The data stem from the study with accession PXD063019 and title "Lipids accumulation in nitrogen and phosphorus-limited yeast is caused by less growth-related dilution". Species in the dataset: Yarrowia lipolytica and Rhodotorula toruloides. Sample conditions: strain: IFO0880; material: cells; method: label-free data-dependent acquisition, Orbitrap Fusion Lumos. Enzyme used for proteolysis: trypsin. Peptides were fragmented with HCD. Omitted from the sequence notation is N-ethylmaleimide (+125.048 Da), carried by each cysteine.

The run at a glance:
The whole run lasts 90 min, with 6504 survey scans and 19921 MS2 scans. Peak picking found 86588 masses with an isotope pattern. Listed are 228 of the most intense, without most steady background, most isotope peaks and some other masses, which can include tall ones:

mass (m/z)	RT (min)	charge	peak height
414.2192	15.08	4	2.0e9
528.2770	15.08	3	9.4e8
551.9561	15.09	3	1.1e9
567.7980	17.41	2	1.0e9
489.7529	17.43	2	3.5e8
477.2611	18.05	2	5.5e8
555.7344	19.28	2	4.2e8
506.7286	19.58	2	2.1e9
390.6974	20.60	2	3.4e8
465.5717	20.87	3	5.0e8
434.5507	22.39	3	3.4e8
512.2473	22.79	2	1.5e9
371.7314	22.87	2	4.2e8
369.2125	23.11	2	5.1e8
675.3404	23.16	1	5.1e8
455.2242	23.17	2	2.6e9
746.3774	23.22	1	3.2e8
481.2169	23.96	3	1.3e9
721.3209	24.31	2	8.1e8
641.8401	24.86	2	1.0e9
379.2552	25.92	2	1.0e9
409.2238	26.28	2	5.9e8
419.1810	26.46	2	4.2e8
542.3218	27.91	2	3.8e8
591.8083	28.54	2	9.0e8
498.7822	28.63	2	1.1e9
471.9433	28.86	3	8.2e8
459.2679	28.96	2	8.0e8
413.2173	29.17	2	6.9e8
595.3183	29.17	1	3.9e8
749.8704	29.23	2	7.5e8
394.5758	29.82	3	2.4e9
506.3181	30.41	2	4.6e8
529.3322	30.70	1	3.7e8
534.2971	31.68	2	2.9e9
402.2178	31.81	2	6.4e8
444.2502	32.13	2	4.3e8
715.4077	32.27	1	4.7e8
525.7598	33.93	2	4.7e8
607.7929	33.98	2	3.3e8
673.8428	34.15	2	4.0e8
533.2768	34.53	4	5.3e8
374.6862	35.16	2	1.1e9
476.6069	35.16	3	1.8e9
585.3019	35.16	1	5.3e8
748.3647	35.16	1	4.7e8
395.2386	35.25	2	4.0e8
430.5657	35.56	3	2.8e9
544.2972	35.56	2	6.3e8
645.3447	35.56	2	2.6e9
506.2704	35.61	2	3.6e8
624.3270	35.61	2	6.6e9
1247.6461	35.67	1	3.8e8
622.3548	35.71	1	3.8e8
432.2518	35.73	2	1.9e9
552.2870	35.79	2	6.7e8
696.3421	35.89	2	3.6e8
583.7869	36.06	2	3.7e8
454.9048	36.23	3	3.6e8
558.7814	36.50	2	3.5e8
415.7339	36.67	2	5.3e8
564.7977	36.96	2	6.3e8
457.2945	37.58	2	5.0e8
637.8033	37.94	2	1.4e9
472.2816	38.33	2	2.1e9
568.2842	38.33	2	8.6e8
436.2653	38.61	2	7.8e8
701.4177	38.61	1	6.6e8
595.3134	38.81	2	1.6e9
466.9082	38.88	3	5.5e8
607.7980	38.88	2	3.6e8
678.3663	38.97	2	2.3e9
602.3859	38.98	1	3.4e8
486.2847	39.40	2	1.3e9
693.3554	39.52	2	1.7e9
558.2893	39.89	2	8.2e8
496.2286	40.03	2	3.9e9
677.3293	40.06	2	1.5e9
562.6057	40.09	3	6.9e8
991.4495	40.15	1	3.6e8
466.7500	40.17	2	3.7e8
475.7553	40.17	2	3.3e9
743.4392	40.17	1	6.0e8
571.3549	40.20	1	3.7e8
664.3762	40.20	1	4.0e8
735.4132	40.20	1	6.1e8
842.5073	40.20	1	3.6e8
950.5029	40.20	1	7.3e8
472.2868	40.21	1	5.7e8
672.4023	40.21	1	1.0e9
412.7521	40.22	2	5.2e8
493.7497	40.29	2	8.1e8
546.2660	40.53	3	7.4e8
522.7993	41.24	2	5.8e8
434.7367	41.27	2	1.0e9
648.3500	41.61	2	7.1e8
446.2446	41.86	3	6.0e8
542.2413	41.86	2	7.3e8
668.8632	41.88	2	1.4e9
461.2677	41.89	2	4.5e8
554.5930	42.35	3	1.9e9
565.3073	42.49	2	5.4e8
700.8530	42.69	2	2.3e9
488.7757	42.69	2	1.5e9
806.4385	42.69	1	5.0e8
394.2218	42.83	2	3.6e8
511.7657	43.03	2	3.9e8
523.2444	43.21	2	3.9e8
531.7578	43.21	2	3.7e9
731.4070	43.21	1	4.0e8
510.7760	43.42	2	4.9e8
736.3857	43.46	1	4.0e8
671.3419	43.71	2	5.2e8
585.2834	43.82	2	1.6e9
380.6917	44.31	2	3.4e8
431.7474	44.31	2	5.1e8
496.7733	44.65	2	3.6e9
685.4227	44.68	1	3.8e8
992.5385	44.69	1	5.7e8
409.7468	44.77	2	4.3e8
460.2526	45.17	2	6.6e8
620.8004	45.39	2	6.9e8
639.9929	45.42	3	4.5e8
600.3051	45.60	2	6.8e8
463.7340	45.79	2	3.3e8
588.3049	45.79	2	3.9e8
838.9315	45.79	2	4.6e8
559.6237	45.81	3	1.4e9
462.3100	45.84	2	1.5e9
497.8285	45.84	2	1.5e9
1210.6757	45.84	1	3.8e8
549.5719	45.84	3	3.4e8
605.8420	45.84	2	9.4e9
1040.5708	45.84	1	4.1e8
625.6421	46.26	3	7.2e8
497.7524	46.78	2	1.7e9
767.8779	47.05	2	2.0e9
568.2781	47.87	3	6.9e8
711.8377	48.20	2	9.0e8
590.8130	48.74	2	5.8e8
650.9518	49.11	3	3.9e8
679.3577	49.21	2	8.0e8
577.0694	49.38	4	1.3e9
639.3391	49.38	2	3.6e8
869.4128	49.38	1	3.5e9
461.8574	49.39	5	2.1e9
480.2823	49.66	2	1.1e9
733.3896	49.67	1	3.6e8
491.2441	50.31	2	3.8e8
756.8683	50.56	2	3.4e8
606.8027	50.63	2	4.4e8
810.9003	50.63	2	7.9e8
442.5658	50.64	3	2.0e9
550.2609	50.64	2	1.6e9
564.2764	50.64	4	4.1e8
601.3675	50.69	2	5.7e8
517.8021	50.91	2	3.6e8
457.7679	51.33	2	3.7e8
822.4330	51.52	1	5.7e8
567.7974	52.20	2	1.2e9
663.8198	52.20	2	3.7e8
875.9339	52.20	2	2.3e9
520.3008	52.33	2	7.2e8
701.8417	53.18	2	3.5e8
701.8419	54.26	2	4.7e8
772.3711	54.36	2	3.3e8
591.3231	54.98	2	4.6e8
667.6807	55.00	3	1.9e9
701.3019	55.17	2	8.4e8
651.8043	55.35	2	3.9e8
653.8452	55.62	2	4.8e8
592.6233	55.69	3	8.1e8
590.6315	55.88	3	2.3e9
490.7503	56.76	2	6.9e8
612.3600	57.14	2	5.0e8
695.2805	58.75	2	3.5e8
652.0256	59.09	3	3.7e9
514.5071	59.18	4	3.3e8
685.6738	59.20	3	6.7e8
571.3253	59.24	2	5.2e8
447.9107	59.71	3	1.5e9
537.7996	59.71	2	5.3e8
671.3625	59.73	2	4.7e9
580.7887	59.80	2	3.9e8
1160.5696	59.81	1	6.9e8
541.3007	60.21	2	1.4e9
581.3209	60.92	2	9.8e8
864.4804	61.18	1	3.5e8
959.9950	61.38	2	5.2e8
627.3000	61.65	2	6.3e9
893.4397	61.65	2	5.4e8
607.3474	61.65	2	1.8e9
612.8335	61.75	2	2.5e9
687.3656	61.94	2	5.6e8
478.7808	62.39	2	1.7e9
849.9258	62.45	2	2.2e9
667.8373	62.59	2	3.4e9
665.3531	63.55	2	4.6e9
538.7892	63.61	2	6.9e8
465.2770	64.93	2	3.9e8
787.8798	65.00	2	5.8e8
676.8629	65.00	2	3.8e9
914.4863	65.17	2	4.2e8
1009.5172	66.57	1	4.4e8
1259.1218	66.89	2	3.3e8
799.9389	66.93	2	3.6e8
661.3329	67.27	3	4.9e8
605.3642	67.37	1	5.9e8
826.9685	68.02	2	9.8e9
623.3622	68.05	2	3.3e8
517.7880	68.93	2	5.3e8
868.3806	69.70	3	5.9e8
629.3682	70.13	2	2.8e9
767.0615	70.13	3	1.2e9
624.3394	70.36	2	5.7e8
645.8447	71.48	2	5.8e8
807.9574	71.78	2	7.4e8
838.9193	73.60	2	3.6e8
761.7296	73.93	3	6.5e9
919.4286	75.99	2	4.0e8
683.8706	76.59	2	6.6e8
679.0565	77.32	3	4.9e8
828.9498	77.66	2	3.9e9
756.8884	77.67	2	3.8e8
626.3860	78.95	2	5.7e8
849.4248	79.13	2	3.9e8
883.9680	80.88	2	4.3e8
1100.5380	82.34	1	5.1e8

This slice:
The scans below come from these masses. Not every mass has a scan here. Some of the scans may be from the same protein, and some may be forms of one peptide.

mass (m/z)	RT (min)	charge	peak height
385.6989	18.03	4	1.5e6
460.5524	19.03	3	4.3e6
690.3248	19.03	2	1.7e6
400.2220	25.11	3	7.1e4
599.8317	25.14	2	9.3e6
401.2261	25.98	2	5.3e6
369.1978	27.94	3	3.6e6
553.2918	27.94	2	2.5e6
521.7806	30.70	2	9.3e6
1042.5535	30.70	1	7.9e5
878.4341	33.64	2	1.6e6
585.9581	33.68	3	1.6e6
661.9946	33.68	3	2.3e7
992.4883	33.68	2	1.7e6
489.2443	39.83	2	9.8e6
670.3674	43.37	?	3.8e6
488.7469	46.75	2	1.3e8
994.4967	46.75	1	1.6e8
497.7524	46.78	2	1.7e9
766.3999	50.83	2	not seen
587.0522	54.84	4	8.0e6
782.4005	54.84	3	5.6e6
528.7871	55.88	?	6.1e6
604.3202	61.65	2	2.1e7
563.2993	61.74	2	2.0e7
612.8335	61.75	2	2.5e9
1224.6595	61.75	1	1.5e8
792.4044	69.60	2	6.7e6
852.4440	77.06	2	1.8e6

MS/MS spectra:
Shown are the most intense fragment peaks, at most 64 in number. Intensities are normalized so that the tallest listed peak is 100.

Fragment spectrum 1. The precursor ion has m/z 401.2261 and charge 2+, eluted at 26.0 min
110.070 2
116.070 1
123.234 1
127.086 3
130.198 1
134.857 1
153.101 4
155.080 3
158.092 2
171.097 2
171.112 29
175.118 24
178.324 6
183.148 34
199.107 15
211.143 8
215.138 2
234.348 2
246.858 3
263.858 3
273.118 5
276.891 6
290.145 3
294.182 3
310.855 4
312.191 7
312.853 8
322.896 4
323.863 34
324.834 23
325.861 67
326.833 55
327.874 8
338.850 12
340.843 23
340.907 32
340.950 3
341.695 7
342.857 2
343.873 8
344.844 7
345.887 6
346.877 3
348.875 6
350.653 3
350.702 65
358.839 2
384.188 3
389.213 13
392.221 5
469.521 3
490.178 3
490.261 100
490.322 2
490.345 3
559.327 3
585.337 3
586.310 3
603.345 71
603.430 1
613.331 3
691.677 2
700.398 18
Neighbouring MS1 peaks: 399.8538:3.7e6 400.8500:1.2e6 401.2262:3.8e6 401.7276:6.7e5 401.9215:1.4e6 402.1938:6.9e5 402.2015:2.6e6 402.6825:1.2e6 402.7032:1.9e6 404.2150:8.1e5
Peptide: TPITVDR
Confidence: fairly confident
Source protein: DNA damage-binding protein CMR1 (FGENESH: predicted gene_7.409, A0A0K3CGR6)
Fragment ions:
- 175.118: y1+
- 290.145: y2+
- 389.213: y3+
- 490.261: y4+
- 603.345: y5+
- 700.398: y6+
- 350.702: y6++
- 199.107: b2+
- 312.191: b3+
- 158.092: y1-NH3+
- 273.118: y2-NH3+
- 585.337: y5-H2O+
- 341.695: y6-H2O++
- 294.182: b3-H2O+
- 171.112: a2+
- 392.221: prec-H2O++
- 183.148: internal PI-CO
- 211.143: internal PI
- 215.138: internal IT

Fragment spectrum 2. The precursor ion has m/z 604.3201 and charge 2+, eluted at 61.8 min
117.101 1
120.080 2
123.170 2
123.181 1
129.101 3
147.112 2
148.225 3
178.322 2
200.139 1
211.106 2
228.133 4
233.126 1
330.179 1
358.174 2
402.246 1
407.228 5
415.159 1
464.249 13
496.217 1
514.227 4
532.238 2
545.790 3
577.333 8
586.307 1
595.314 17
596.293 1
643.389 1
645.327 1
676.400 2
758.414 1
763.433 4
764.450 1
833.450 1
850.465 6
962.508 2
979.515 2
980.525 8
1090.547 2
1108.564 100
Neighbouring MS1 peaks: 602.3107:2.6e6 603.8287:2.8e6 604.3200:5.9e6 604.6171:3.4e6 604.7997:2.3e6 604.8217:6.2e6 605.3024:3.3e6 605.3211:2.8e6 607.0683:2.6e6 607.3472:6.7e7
Peptide: no reliable match

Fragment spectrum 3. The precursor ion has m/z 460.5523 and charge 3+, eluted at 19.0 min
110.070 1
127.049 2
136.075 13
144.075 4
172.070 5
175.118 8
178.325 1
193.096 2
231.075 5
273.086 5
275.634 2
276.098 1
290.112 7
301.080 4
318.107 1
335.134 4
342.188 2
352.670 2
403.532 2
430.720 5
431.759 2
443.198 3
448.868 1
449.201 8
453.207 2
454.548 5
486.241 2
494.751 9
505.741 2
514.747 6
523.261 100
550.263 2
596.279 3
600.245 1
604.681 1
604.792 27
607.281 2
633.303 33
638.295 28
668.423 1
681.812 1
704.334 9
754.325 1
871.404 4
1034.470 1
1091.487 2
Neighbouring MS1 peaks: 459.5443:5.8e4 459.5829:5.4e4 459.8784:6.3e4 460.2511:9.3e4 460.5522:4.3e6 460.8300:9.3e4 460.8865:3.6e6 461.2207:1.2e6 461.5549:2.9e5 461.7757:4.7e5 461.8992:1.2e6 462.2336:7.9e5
Peptide: NGYGQRPGPYDR
Confidence: confident
Source protein: BY PROTMAP: gi|472582406|gb|EMS20092.1| RNA recognition motif domain containing protein [Rhodosporidium toruloides NP11] gi|647402466|emb|CDR48722.1| RHTO0S19e03246g1_1 [Rhodosporidium toruloides] (FGENESH: predicted gene_13.271, A0A0K3CQ26)
Fragment ions:
- 175.118: y1+
- 453.207: y3+
- 550.263: y4+
- 275.634: y4++
- 607.281: y5+
- 704.334: y6+
- 352.670: y6++
- 430.720: y7++
- 494.751: y8++
- 523.261: y9++
- 604.792: y10++
- 403.532: y10+++
- 633.303: y11++
- 172.070: b2+
- 335.134: b3+
- 486.241: y8-NH3++
- 514.747: y9-NH3++
- 596.279: y10-NH3++
- 318.107: b3-NH3+
- 144.075: a2+
- 454.548: prec-H2O+++
- 342.188: internal GQR
- 136.075: Imm-Y

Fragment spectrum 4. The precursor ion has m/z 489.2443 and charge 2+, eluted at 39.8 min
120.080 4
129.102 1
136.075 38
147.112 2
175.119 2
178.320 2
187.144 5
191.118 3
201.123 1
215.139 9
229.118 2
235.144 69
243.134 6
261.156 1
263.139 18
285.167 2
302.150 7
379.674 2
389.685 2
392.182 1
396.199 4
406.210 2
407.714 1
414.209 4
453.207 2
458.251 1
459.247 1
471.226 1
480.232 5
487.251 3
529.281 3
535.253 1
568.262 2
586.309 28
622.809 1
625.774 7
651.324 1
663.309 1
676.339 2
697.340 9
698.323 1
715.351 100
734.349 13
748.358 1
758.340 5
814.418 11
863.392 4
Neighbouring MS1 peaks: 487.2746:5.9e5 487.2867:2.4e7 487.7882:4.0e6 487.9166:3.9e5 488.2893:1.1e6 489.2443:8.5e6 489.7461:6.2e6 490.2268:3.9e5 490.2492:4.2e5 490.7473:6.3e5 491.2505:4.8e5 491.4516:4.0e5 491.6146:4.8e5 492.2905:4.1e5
Peptide: YVEGARPW
Confidence: confident
Source protein: Glutamate dehydrogenase (AAT19DRAFT_12248, A0A2T0AFQ8)
Fragment ions:
- 302.150: y2+
- 458.251: y3+
- 586.309: y5+
- 715.351: y6+
- 814.418: y7+
- 407.714: y7++
- 263.139: b2+
- 392.182: b3+
- 676.339: b6+
- 697.340: y6-H2O+
- 698.323: y6-NH3+
- 235.144: a2+
- 201.123: internal VE-CO
- 229.118: internal VE
- 285.167: internal GAR
- 414.209: internal EGAR
- 136.075: Imm-Y

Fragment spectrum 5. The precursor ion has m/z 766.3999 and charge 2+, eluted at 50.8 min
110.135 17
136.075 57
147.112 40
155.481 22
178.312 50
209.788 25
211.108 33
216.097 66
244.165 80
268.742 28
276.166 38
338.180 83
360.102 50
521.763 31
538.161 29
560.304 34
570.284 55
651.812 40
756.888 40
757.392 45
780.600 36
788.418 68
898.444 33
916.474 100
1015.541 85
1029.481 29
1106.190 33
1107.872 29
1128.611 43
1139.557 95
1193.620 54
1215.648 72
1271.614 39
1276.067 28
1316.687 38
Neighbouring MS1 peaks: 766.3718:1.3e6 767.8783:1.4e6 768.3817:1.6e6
Peptide: TNTSLVQVEGVADAK
Confidence: confident
Source protein: 60S ribosomal protein l33 (Rt10032_c06g2708, A0A511KE95)
Fragment ions:
- 147.112: y1+
- 560.304: y6+
- 788.418: y8+
- 916.474: y9+
- 1015.541: y10+
- 1215.648: y12+
- 1316.687: y13+
- 216.097: b2+
- 1128.611: b11+
- 757.392: prec-H2O++

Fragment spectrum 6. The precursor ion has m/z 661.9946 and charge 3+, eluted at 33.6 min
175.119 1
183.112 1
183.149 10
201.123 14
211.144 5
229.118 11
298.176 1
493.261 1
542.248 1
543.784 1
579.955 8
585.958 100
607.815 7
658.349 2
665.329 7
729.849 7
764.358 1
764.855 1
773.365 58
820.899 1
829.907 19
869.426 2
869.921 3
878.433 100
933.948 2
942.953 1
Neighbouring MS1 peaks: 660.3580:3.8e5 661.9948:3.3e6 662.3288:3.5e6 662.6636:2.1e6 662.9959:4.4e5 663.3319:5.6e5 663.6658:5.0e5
Peptide: VEPLSEDQTGRNPSEVAR
Confidence: confident
Source protein: BY PROTMAP: gi|342321557|gb|EGU13490.1| Phophatase 2C family protein [Rhodotorula glutinis ATCC 204091] (FGENESH: predicted gene_8.239, A0A0K3CHU4)
Fragment ions:
- 175.119: y1+
- 658.349: y6+
- 493.261: y9++
- 543.784: y10++
- 607.815: y11++
- 665.329: y12++
- 729.849: y13++
- 773.365: y14++
- 829.907: y15++
- 878.433: y16++
- 585.958: y16+++
- 942.953: y17++
- 229.118: b2+
- 869.921: b16++
- 764.358: y14-H2O++
- 764.855: y14-NH3++
- 820.899: y15-H2O++
- 869.426: y16-H2O++
- 933.948: y17-H2O++
- 201.123: a2+
- 298.176: a3+
- 183.149: internal PL-CO
- 211.144: internal PL
- 542.248: internal PLSED

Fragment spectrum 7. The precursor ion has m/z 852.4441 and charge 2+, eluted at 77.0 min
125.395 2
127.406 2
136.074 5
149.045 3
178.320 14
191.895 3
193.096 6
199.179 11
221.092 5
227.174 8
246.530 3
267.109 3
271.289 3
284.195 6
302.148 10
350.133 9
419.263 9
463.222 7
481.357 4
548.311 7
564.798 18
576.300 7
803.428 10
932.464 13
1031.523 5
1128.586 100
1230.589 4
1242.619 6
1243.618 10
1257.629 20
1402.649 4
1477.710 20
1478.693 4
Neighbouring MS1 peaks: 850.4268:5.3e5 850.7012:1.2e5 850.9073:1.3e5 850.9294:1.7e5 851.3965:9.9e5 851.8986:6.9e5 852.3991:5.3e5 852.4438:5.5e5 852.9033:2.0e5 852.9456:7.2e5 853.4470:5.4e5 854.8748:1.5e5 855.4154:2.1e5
Peptide: LLGYEPVESLEEGIR
Confidence: confident
Source protein: C-3 sterol dehydrogenase (FGENESH: predicted gene_4.198, A0A0K3CH90)
Fragment ions:
- 803.428: y7+
- 932.464: y8+
- 1031.523: y9+
- 1128.586: y10+
- 564.798: y10++
- 1257.629: y11+
- 1477.710: y13+
- 227.174: b2+
- 284.195: b3+
- 576.300: b5+
- 199.179: a2+
- 193.096: internal GY-CO
- 221.092: internal GY
- 350.133: internal GYE
- 136.074: Imm-Y

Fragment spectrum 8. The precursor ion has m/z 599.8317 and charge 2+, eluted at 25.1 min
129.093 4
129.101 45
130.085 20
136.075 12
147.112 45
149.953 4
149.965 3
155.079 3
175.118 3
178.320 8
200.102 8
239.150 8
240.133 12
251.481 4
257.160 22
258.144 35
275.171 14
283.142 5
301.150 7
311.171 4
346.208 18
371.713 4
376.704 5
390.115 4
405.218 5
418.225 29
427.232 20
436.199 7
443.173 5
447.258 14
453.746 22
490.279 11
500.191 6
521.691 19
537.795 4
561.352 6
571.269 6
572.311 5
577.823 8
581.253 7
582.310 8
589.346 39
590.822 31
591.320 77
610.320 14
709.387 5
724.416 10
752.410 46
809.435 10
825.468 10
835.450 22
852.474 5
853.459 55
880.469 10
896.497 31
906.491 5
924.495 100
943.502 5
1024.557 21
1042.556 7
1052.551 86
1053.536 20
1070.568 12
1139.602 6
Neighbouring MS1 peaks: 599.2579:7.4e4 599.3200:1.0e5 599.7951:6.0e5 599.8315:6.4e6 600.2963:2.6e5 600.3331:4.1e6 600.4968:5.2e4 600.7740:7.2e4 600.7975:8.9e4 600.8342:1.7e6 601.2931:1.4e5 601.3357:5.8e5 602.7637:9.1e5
Peptide: RVAYVYTAQK
Confidence: confident
Source protein: 60S ribosomal protein l33 (Rt10032_c06g2708, A0A511KE95)
Fragment ions:
- 147.112: y1+
- 275.171: y2+
- 346.208: y3+
- 447.258: y4+
- 610.320: y5+
- 709.387: y6+
- 1042.556: y9+
- 490.279: b4+
- 589.346: b5+
- 752.410: b6+
- 376.704: b6++
- 853.459: b7+
- 427.232: b7++
- 924.495: b8+
- 1052.551: b9+
- 129.101: y1-H2O+
- 130.085: y1-NH3+
- 257.160: y2-H2O+
- 258.144: y2-NH3+
- 1024.557: y9-H2O+
- 239.150: b2-NH3+
- 835.450: b7-H2O+
- 418.225: b7-H2O++
- 906.491: b8-H2O+
- 453.746: b8-H2O++
- 561.352: a5+
- 724.416: a6+
- 825.468: a7+
- 896.497: a8+
- 590.822: prec-H2O++
- 591.320: prec-NH3++
- 200.102: internal AQ
- 283.142: internal TAQ-H2O
- 301.150: internal TAQ
- 136.075: Imm-Y

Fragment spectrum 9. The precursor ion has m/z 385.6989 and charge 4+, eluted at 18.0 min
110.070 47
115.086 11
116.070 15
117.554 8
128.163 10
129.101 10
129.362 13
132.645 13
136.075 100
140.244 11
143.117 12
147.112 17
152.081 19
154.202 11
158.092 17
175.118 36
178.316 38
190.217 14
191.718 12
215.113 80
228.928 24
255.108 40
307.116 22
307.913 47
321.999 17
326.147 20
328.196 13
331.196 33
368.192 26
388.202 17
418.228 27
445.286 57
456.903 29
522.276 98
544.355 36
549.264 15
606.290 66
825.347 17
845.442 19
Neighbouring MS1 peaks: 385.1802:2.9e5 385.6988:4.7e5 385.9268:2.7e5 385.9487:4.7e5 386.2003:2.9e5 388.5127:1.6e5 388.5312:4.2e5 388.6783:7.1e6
Peptide: no reliable match

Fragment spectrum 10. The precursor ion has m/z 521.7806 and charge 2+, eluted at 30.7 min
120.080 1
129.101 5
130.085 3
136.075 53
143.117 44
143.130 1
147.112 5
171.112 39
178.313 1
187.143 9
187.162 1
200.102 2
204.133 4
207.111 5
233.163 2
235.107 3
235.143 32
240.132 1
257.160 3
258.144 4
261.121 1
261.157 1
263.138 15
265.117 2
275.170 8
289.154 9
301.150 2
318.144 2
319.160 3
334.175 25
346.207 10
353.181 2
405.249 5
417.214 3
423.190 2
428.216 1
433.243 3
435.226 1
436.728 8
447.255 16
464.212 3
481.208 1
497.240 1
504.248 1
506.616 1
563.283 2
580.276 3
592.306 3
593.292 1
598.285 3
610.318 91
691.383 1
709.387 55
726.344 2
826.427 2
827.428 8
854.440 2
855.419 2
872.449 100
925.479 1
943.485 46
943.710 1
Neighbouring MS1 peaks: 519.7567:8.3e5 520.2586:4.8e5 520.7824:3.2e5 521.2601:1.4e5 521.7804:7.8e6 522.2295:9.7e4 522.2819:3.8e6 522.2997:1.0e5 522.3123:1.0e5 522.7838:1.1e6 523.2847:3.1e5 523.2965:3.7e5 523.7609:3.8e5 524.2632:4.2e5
Compared with scan 8, the neutral mass is about 156.10 Da lighter. Shared peaks include scan 8's y1+, y2+, y3+, y4+, y5+ and y6+. Shifted by that mass: scan 8's b4+ to 334.175 (b3+ here), b5+ to 433.243 (b4+ here).
Peptide: VAYVYTAQK
Confidence: confident
Source protein: 60S ribosomal protein l33 (Rt10032_c06g2708, A0A511KE95)
Fragment ions:
- 147.112: y1+
- 275.170: y2+
- 346.207: y3+
- 447.255: y4+
- 610.318: y5+
- 709.387: y6+
- 872.449: y7+
- 436.728: y7++
- 943.485: y8+
- 171.112: b2+
- 334.175: b3+
- 433.243: b4+
- 129.101: y1-H2O+
- 130.085: y1-NH3+
- 257.160: y2-H2O+
- 258.144: y2-NH3+
- 592.306: y5-H2O+
- 593.292: y5-NH3+
- 854.440: y7-H2O+
- 855.419: y7-NH3+
- 428.216: y7-NH3++
- 925.479: y8-H2O+
- 143.117: a2+
- 405.249: a4+
- 200.102: internal AQ
- 207.111: internal AY-CO
- 235.107: internal AY
- 235.143: internal YV-CO
- 263.138: internal YV
- 265.117: internal YT
- 301.150: internal TAQ
- 435.226: internal VYTA
- 464.212: internal YTAQ
- 497.240: internal AYVY
- 136.075: Imm-Y

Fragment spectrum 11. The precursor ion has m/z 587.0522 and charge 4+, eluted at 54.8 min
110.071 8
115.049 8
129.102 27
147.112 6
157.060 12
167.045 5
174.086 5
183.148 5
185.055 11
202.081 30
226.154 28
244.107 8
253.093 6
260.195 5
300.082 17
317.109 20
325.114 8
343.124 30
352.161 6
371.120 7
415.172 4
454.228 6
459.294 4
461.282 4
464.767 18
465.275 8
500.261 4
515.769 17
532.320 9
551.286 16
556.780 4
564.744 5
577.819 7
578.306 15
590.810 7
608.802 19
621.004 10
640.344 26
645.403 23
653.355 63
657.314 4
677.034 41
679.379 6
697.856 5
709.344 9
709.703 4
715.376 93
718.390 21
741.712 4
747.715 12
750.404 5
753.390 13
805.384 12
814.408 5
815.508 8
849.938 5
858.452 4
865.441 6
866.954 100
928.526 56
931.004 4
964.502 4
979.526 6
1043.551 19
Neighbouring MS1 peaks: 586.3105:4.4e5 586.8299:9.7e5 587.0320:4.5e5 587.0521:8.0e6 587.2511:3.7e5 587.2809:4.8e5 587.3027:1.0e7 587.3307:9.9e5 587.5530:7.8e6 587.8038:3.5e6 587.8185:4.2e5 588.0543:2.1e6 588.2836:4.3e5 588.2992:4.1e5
Peptide: SNDAPKPQLDVHDPIMQQAIK
Confidence: confident
Source protein: BY PROTMAP: gi|342321557|gb|EGU13490.1| Phophatase 2C family protein [Rhodotorula glutinis ATCC 204091] (FGENESH: predicted gene_8.239, A0A0K3CHU4)
Fragment ions:
- 147.112: y1+
- 260.195: y2+
- 459.294: y4+
- 718.390: y6+
- 928.526: y8+
- 464.767: y8++
- 1043.551: y9+
- 590.810: y10++
- 640.344: y11++
- 697.856: y12++
- 866.954: y15++
- 578.306: y15+++
- 931.004: y16++
- 621.004: y16+++
- 979.526: y17++
- 653.355: y17+++
- 677.034: y18+++
- 715.376: y19+++
- 753.390: y20+++
- 202.081: b2+
- 317.109: b3+
- 709.344: b13++
- 814.408: b15++
- 129.102: y1-H2O+
- 185.055: b2-NH3+
- 300.082: b3-NH3+
- 371.120: b4-NH3+
- 174.086: a2+
- 226.154: internal PK
- 253.093: internal HD
- 352.161: internal DVH
- 454.228: internal PQLD
- 679.379: internal PKPQLD
- 110.071: Imm-H

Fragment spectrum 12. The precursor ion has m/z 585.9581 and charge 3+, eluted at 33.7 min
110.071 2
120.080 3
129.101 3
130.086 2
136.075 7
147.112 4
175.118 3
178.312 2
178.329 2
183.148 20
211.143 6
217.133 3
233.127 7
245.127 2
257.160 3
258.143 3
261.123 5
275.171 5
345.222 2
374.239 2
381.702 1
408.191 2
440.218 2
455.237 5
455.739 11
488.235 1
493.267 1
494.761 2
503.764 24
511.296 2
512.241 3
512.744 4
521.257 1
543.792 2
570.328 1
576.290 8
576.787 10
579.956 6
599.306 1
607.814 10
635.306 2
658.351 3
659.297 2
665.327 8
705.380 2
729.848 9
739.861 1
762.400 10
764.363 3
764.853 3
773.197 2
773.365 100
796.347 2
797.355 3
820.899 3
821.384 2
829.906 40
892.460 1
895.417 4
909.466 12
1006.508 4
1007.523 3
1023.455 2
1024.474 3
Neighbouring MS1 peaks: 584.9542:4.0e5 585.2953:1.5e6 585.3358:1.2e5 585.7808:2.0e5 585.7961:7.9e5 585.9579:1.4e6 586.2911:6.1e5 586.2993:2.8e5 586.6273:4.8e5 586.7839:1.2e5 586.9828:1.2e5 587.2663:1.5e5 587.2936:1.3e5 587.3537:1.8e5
Against scan 6, the neutral mass is about 228.11 Da lighter. The two peak together, so the shorter may have broken off the longer in the ion source. Recurring here: scan 6's y1+, y6+, y11++, y12++, y13++, y14++ and y15++.
Peptide: PLSEDQTGRNPSEVAR
Confidence: confident
Source protein: BY PROTMAP: gi|342321557|gb|EGU13490.1| Phophatase 2C family protein [Rhodotorula glutinis ATCC 204091] (FGENESH: predicted gene_8.239, A0A0K3CHU4)
Fragment ions:
- 175.118: y1+
- 345.222: y3+
- 658.351: y6+
- 607.814: y11++
- 665.327: y12++
- 729.848: y13++
- 773.365: y14++
- 829.906: y15++
- 211.143: b2+
- 599.306: y11-NH3++
- 764.363: y14-H2O++
- 764.853: y14-NH3++
- 820.899: y15-H2O++
- 183.148: a2+
- 579.956: prec-H2O+++
- 455.237: internal RNPS

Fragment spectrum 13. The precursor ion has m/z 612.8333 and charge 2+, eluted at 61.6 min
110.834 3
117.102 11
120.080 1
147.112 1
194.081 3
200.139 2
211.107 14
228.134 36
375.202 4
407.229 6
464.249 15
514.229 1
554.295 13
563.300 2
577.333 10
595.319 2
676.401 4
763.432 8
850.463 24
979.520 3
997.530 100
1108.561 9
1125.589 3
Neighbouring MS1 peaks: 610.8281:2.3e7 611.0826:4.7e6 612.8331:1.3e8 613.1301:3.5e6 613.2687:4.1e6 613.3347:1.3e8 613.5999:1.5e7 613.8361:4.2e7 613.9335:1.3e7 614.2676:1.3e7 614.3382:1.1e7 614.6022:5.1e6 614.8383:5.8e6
Peptide: VQFSSVLGPYK
Confidence: confident
Source protein: Glutamate dehydrogenase (AAT19DRAFT_12248, A0A2T0AFQ8)
Fragment ions:
- 147.112: y1+
- 407.229: y3+
- 464.249: y4+
- 577.333: y5+
- 676.401: y6+
- 763.432: y7+
- 850.463: y8+
- 997.530: y9+
- 1125.589: y10+
- 563.300: y10++
- 228.134: b2+
- 375.202: b3+
- 979.520: y9-H2O+
- 1108.561: y10-NH3+
- 554.295: y10-H2O++
- 211.107: b2-NH3+
- 200.139: a2+
- 120.080: Imm-F

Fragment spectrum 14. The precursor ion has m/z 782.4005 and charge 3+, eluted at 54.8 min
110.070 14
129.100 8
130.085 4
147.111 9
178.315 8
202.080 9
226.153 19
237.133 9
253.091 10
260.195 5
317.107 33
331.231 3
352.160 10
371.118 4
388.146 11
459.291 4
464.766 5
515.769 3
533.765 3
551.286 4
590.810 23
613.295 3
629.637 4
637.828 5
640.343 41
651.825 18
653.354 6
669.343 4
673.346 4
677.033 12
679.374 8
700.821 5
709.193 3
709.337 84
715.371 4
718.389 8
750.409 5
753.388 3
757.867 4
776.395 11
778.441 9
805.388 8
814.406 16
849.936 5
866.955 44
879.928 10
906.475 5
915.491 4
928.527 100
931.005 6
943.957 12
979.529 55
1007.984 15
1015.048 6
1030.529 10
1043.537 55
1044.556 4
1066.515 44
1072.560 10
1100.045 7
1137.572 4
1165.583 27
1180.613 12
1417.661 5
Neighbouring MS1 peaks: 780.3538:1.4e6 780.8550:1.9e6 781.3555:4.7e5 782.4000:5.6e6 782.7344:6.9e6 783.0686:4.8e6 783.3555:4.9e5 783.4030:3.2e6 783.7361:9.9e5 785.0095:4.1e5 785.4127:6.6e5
Same neutral mass as scan 11, in a different charge state and at about the same time. The peaks in common include that scan's y10++, y11++, y15++, y16++, y17++, y18+++, y19+++ and y20+++.
Peptide: SNDAPKPQLDVHDPIMQQAIK
Confidence: confident
Source protein: BY PROTMAP: gi|342321557|gb|EGU13490.1| Phophatase 2C family protein [Rhodotorula glutinis ATCC 204091] (FGENESH: predicted gene_8.239, A0A0K3CHU4)
Fragment ions:
- 147.111: y1+
- 260.195: y2+
- 331.231: y3+
- 459.291: y4+
- 718.389: y6+
- 928.527: y8+
- 464.766: y8++
- 1180.613: y10+
- 590.810: y10++
- 640.343: y11++
- 866.955: y15++
- 931.005: y16++
- 979.529: y17++
- 1015.048: y18++
- 677.033: y18+++
- 1072.560: y19++
- 715.371: y19+++
- 753.388: y20+++
- 202.080: b2+
- 317.107: b3+
- 388.146: b4+
- 613.295: b6+
- 1066.515: b10+
- 533.765: b10++
- 1165.583: b11+
- 651.825: b12++
- 1417.661: b13+
- 709.337: b13++
- 757.867: b14++
- 814.406: b15++
- 879.928: b16++
- 943.957: b17++
- 1007.984: b18++
- 1100.045: b20++
- 129.100: y1-H2O+
- 130.085: y1-NH3+
- 371.118: b4-NH3+
- 700.821: b13-NH3++
- 776.395: prec-H2O+++
- 226.153: internal PK
- 237.133: internal VH
- 253.091: internal HD
- 352.160: internal DVH
- 679.374: internal PKPQLD
- 110.070: Imm-H

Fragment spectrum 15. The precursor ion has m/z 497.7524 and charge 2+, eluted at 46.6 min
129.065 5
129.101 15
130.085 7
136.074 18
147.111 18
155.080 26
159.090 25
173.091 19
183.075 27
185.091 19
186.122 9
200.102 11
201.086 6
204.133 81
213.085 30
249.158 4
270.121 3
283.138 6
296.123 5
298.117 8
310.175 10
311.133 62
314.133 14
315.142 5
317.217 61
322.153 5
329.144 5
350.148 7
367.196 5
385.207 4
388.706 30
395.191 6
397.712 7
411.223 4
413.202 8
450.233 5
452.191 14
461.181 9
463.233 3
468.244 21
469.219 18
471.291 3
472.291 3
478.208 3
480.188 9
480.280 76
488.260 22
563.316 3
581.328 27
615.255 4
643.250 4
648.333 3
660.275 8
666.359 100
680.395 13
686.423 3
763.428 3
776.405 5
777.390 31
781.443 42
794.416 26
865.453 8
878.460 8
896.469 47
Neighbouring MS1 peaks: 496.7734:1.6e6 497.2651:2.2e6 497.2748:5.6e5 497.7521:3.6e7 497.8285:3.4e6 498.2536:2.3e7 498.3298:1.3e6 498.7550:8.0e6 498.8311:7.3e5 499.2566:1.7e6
Peptide: EAQWYLGK
Confidence: confident
Source protein: 60S ribosomal protein l33 (Rt10032_c06g2708, A0A511KE95)
Fragment ions:
- 147.111: y1+
- 204.133: y2+
- 317.217: y3+
- 480.280: y4+
- 666.359: y5+
- 794.416: y6+
- 397.712: y6++
- 865.453: y7+
- 201.086: b2+
- 329.144: b3+
- 129.101: y1-H2O+
- 130.085: y1-NH3+
- 186.122: y2-H2O+
- 777.390: y6-NH3+
- 183.075: b2-H2O+
- 311.133: b3-H2O+
- 660.275: b5-H2O+
- 173.091: a2+
- 200.102: internal AQ
- 315.142: internal QW
- 322.153: internal WY-CO
- 350.148: internal WY
- 463.233: internal WYL
- 478.208: internal QWY
- 136.074: Imm-Y
- 159.090: Imm-W

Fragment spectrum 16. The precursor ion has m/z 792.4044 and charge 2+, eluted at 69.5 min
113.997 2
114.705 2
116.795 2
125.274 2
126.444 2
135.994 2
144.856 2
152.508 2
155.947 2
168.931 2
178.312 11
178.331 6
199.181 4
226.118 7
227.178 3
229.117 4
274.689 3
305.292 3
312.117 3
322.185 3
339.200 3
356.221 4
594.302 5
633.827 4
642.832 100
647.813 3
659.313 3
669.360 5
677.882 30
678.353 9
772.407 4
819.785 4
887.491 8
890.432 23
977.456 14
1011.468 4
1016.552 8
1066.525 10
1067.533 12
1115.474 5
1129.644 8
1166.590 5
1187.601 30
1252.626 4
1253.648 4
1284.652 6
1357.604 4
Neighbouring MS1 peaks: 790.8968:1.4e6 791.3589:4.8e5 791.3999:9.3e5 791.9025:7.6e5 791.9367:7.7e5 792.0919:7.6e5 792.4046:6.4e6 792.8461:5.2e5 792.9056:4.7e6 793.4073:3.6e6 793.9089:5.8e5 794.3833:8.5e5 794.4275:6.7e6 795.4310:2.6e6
Peptide: LDAPPLSPDQFEVR
Confidence: fairly confident
Source protein: C-3 sterol dehydrogenase (FGENESH: predicted gene_4.198, A0A0K3CH90)
Fragment ions:
- 678.353: y5+
- 890.432: y7+
- 977.456: y8+
- 1187.601: y10+
- 594.302: y10++
- 1284.652: y11+
- 642.832: y11++
- 229.117: b2+
- 633.827: y11-H2O++

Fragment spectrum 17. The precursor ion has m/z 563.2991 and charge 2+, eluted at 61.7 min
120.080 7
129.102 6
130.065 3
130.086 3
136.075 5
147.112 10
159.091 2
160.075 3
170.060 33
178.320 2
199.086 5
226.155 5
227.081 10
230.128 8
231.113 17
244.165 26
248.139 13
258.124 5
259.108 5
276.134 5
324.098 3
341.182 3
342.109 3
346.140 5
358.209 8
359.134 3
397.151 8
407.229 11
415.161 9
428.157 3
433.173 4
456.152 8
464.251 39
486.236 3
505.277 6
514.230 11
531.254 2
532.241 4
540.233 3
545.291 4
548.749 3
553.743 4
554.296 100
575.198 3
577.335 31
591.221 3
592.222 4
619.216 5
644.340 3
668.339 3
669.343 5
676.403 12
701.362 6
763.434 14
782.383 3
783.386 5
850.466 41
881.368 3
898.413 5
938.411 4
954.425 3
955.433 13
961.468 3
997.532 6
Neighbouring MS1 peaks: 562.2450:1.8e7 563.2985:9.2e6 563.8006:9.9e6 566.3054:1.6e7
Compared with scan 13, this peptide measures about 99.07 Da lighter. The two peak together, so the shorter may have broken off the longer in the ion source. Shared peaks include that scan's y1+, y3+, y4+, y5+, y6+, y7+, y8+ and y9+. Shifted by that mass: scan 13's b3+ to 276.134 (b2+ here).
Peptide: QFSSVLGPYK
Confidence: fairly confident
Source protein: Glutamate dehydrogenase (AAT19DRAFT_12248, A0A2T0AFQ8)
Fragment ions:
- 147.112: y1+
- 407.229: y3+
- 464.251: y4+
- 577.335: y5+
- 676.403: y6+
- 763.434: y7+
- 850.466: y8+
- 997.532: y9+
- 276.134: b2+
- 129.102: y1-H2O+
- 130.086: y1-NH3+
- 258.124: b2-H2O+
- 259.108: b2-NH3+
- 346.140: b3-NH3+
- 433.173: b4-NH3+
- 531.254: b5-H2O+
- 532.241: b5-NH3+
- 644.340: b6-H2O+
- 701.362: b7-H2O+
- 961.468: b9-H2O+
- 248.139: a2+
- 554.296: prec-H2O++
- 120.080: Imm-F
- 136.075: Imm-Y

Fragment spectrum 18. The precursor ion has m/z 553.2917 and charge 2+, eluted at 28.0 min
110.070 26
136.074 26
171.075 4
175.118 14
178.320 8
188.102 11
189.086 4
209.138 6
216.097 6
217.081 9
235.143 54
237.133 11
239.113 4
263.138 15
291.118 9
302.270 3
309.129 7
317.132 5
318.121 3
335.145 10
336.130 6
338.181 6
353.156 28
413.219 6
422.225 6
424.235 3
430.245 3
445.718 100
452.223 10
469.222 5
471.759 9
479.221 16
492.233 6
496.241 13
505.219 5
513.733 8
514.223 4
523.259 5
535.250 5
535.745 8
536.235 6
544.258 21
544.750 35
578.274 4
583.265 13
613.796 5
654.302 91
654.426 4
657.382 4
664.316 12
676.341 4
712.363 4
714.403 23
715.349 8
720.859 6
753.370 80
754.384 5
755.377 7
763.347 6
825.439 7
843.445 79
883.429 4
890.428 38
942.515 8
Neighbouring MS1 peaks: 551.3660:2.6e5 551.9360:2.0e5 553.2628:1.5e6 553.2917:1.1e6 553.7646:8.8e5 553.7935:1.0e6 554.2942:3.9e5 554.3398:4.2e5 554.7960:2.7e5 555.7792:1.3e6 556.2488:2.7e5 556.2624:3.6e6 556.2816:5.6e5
Relative to scan 4, the neutral mass is about 128.09 Da heavier. The peaks in common include scan 4's b2+ and b6+. Shifted by that mass, divided by the ion's charge: scan 4's y2+ to 430.245 (y3+ here), y5+ to 714.403 (y6+ here), y6+ to 843.445 (y7+ here), y7+ to 942.515 (y8+ here), y7++ to 471.759 (y8++ here).
Peptide: YVEGARPWK
Confidence: confident
Source protein: Glutamate dehydrogenase (AAT19DRAFT_12248, A0A2T0AFQ8)
Fragment ions:
- 430.245: y3+
- 657.382: y5+
- 714.403: y6+
- 843.445: y7+
- 422.225: y7++
- 942.515: y8+
- 471.759: y8++
- 263.138: b2+
- 676.341: b6+
- 413.219: y3-NH3+
- 825.439: y7-H2O+
- 755.377: b7-H2O+
- 235.143: a2+
- 136.074: Imm-Y

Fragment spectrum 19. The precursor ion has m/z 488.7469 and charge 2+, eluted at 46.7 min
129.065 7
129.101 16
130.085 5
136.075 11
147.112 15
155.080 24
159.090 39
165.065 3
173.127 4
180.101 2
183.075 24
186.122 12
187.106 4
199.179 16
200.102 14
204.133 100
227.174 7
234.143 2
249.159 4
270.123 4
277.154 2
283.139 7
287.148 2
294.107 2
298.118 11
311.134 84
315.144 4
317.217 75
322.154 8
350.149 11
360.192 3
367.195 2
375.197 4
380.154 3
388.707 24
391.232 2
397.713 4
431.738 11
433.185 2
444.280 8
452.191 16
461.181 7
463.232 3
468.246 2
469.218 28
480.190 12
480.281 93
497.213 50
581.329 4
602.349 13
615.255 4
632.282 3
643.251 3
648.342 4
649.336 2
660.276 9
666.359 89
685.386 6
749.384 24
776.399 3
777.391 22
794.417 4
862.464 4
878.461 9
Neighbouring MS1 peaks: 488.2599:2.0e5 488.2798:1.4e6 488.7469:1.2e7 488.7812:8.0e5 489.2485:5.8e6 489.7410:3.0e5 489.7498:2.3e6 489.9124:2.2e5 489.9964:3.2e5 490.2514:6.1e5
Against scan 15, the neutral mass is about 18.01 Da lighter. Recurring here: that scan's y1+, y2+, y3+, y4+, y5+, y6+ and y6++. Shifted by that mass: that scan's b2+ to 183.075, b3+ to 311.134.
Peptide: [Glu->pyro-Glu]-EAQWYLGK
Confidence: leaning
Source protein: 60S ribosomal protein l33 (Rt10032_c06g2708, A0A511KE95), if the peptide is right
Fragment ions:
- 147.112: y1+
- 204.133: y2+
- 317.217: y3+
- 480.281: y4+
- 666.359: y5+
- 794.417: y6+
- 397.713: y6++
- 183.075: b2+
- 311.134: b3+
- 497.213: b4+
- 660.276: b5+
- 129.101: y1-H2O+
- 130.085: y1-NH3+
- 186.122: y2-H2O+
- 187.106: y2-NH3+
- 649.336: y5-NH3+
- 777.391: y6-NH3+
- 165.065: b2-H2O+
- 294.107: b3-NH3+
- 480.190: b4-NH3+
- 643.251: b5-NH3+
- 155.080: a2+
- 283.139: a3+
- 469.218: a4+
- 632.282: a5+
- 200.102: internal AQ
- 249.159: internal YL-CO
- 277.154: internal YL
- 287.148: internal QW-CO
- 315.144: internal QW
- 322.154: internal WY-CO
- 350.149: internal WY
- 463.232: internal WYL
- 136.075: Imm-Y
- 159.090: Imm-W

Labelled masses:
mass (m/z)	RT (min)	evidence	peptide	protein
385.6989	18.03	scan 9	unlabelled	-
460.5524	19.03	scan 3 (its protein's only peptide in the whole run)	NGYGQRPGPYDR	BY PROTMAP: gi|472582406|gb|EMS20092.1| RNA recognition motif domain containing protein [Rhodosporidium toruloides NP11] gi|647402466|emb|CDR48722.1| RHTO0S19e03246g1_1 [Rhodosporidium toruloides] (A0A0K3CQ26) (rests on one peptide)
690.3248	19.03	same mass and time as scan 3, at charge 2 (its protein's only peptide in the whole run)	NGYGQRPGPYDR	BY PROTMAP: gi|472582406|gb|EMS20092.1| RNA recognition motif domain containing protein [Rhodosporidium toruloides NP11] gi|647402466|emb|CDR48722.1| RHTO0S19e03246g1_1 [Rhodosporidium toruloides] (A0A0K3CQ26) (rests on one peptide)
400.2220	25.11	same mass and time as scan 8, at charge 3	RVAYVYTAQK	60S ribosomal protein l33 (A0A511KE95)
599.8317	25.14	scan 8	RVAYVYTAQK	60S ribosomal protein l33 (A0A511KE95)
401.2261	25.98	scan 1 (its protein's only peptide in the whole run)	TPITVDR	DNA damage-binding protein CMR1 (A0A0K3CGR6) (rests on one peptide)
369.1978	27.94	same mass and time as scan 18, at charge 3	YVEGARPWK	Glutamate dehydrogenase (A0A2T0AFQ8)
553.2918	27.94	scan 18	YVEGARPWK	Glutamate dehydrogenase (A0A2T0AFQ8)
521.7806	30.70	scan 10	VAYVYTAQK	60S ribosomal protein l33 (A0A511KE95)
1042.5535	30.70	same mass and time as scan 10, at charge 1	VAYVYTAQK	60S ribosomal protein l33 (A0A511KE95)
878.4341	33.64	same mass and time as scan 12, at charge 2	PLSEDQTGRNPSEVAR	BY PROTMAP: gi|342321557|gb|EGU13490.1| Phophatase 2C family protein [Rhodotorula glutinis ATCC 204091] (A0A0K3CHU4)
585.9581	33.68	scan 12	PLSEDQTGRNPSEVAR	BY PROTMAP: gi|342321557|gb|EGU13490.1| Phophatase 2C family protein [Rhodotorula glutinis ATCC 204091] (A0A0K3CHU4)
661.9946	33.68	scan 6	VEPLSEDQTGRNPSEVAR	BY PROTMAP: gi|342321557|gb|EGU13490.1| Phophatase 2C family protein [Rhodotorula glutinis ATCC 204091] (A0A0K3CHU4)
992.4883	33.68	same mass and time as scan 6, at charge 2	VEPLSEDQTGRNPSEVAR	BY PROTMAP: gi|342321557|gb|EGU13490.1| Phophatase 2C family protein [Rhodotorula glutinis ATCC 204091] (A0A0K3CHU4)
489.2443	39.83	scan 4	YVEGARPW	Glutamate dehydrogenase (A0A2T0AFQ8)
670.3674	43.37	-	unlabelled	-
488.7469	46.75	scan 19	[Glu->pyro-Glu]-EAQWYLGK (uncertain)	60S ribosomal protein l33 (A0A511KE95), if the peptide is right
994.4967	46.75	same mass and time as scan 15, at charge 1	EAQWYLGK	60S ribosomal protein l33 (A0A511KE95)
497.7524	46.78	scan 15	EAQWYLGK	60S ribosomal protein l33 (A0A511KE95)
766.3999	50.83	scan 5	TNTSLVQVEGVADAK	60S ribosomal protein l33 (A0A511KE95)
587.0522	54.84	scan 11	SNDAPKPQLDVHDPIMQQAIK	BY PROTMAP: gi|342321557|gb|EGU13490.1| Phophatase 2C family protein [Rhodotorula glutinis ATCC 204091] (A0A0K3CHU4)
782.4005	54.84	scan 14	SNDAPKPQLDVHDPIMQQAIK	BY PROTMAP: gi|342321557|gb|EGU13490.1| Phophatase 2C family protein [Rhodotorula glutinis ATCC 204091] (A0A0K3CHU4)
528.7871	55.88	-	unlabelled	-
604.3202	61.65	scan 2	unlabelled	-
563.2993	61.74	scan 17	QFSSVLGPYK	Glutamate dehydrogenase (A0A2T0AFQ8)
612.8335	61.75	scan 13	VQFSSVLGPYK	Glutamate dehydrogenase (A0A2T0AFQ8)
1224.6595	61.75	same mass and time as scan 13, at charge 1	VQFSSVLGPYK	Glutamate dehydrogenase (A0A2T0AFQ8)
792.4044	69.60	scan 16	LDAPPLSPDQFEVR	C-3 sterol dehydrogenase (A0A0K3CH90)
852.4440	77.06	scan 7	LLGYEPVESLEEGIR	C-3 sterol dehydrogenase (A0A0K3CH90)

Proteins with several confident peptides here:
- Scans 4, 13, 17 and 18: 4 peptides of Glutamate dehydrogenase (AAT19DRAFT_12248, A0A2T0AFQ8). These scans cover residues 63-73 and 287-295 of its 444 residues.
- Scans 5, 8, 10 and 15: 4 peptides of 60S ribosomal protein l33 (Rt10032_c06g2708, A0A511KE95). These scans cover residues 26-58 of its 108 residues. Scan 19 may belong here too.
- Scans 6, 11, 12 and 14: 3 peptides of BY PROTMAP: gi|342321557|gb|EGU13490.1| Phophatase 2C family protein [Rhodotorula glutinis ATCC 204091] (FGENESH: predicted gene_8.239, A0A0K3CHU4). These scans cover residues 523-543 and 637-654 of its 906 residues.
- Scans 7 and 16: 2 peptides of C-3 sterol dehydrogenase (FGENESH: predicted gene_4.198, A0A0K3CH90). These scans cover residues 250-263 and 407-421 of its 757 residues.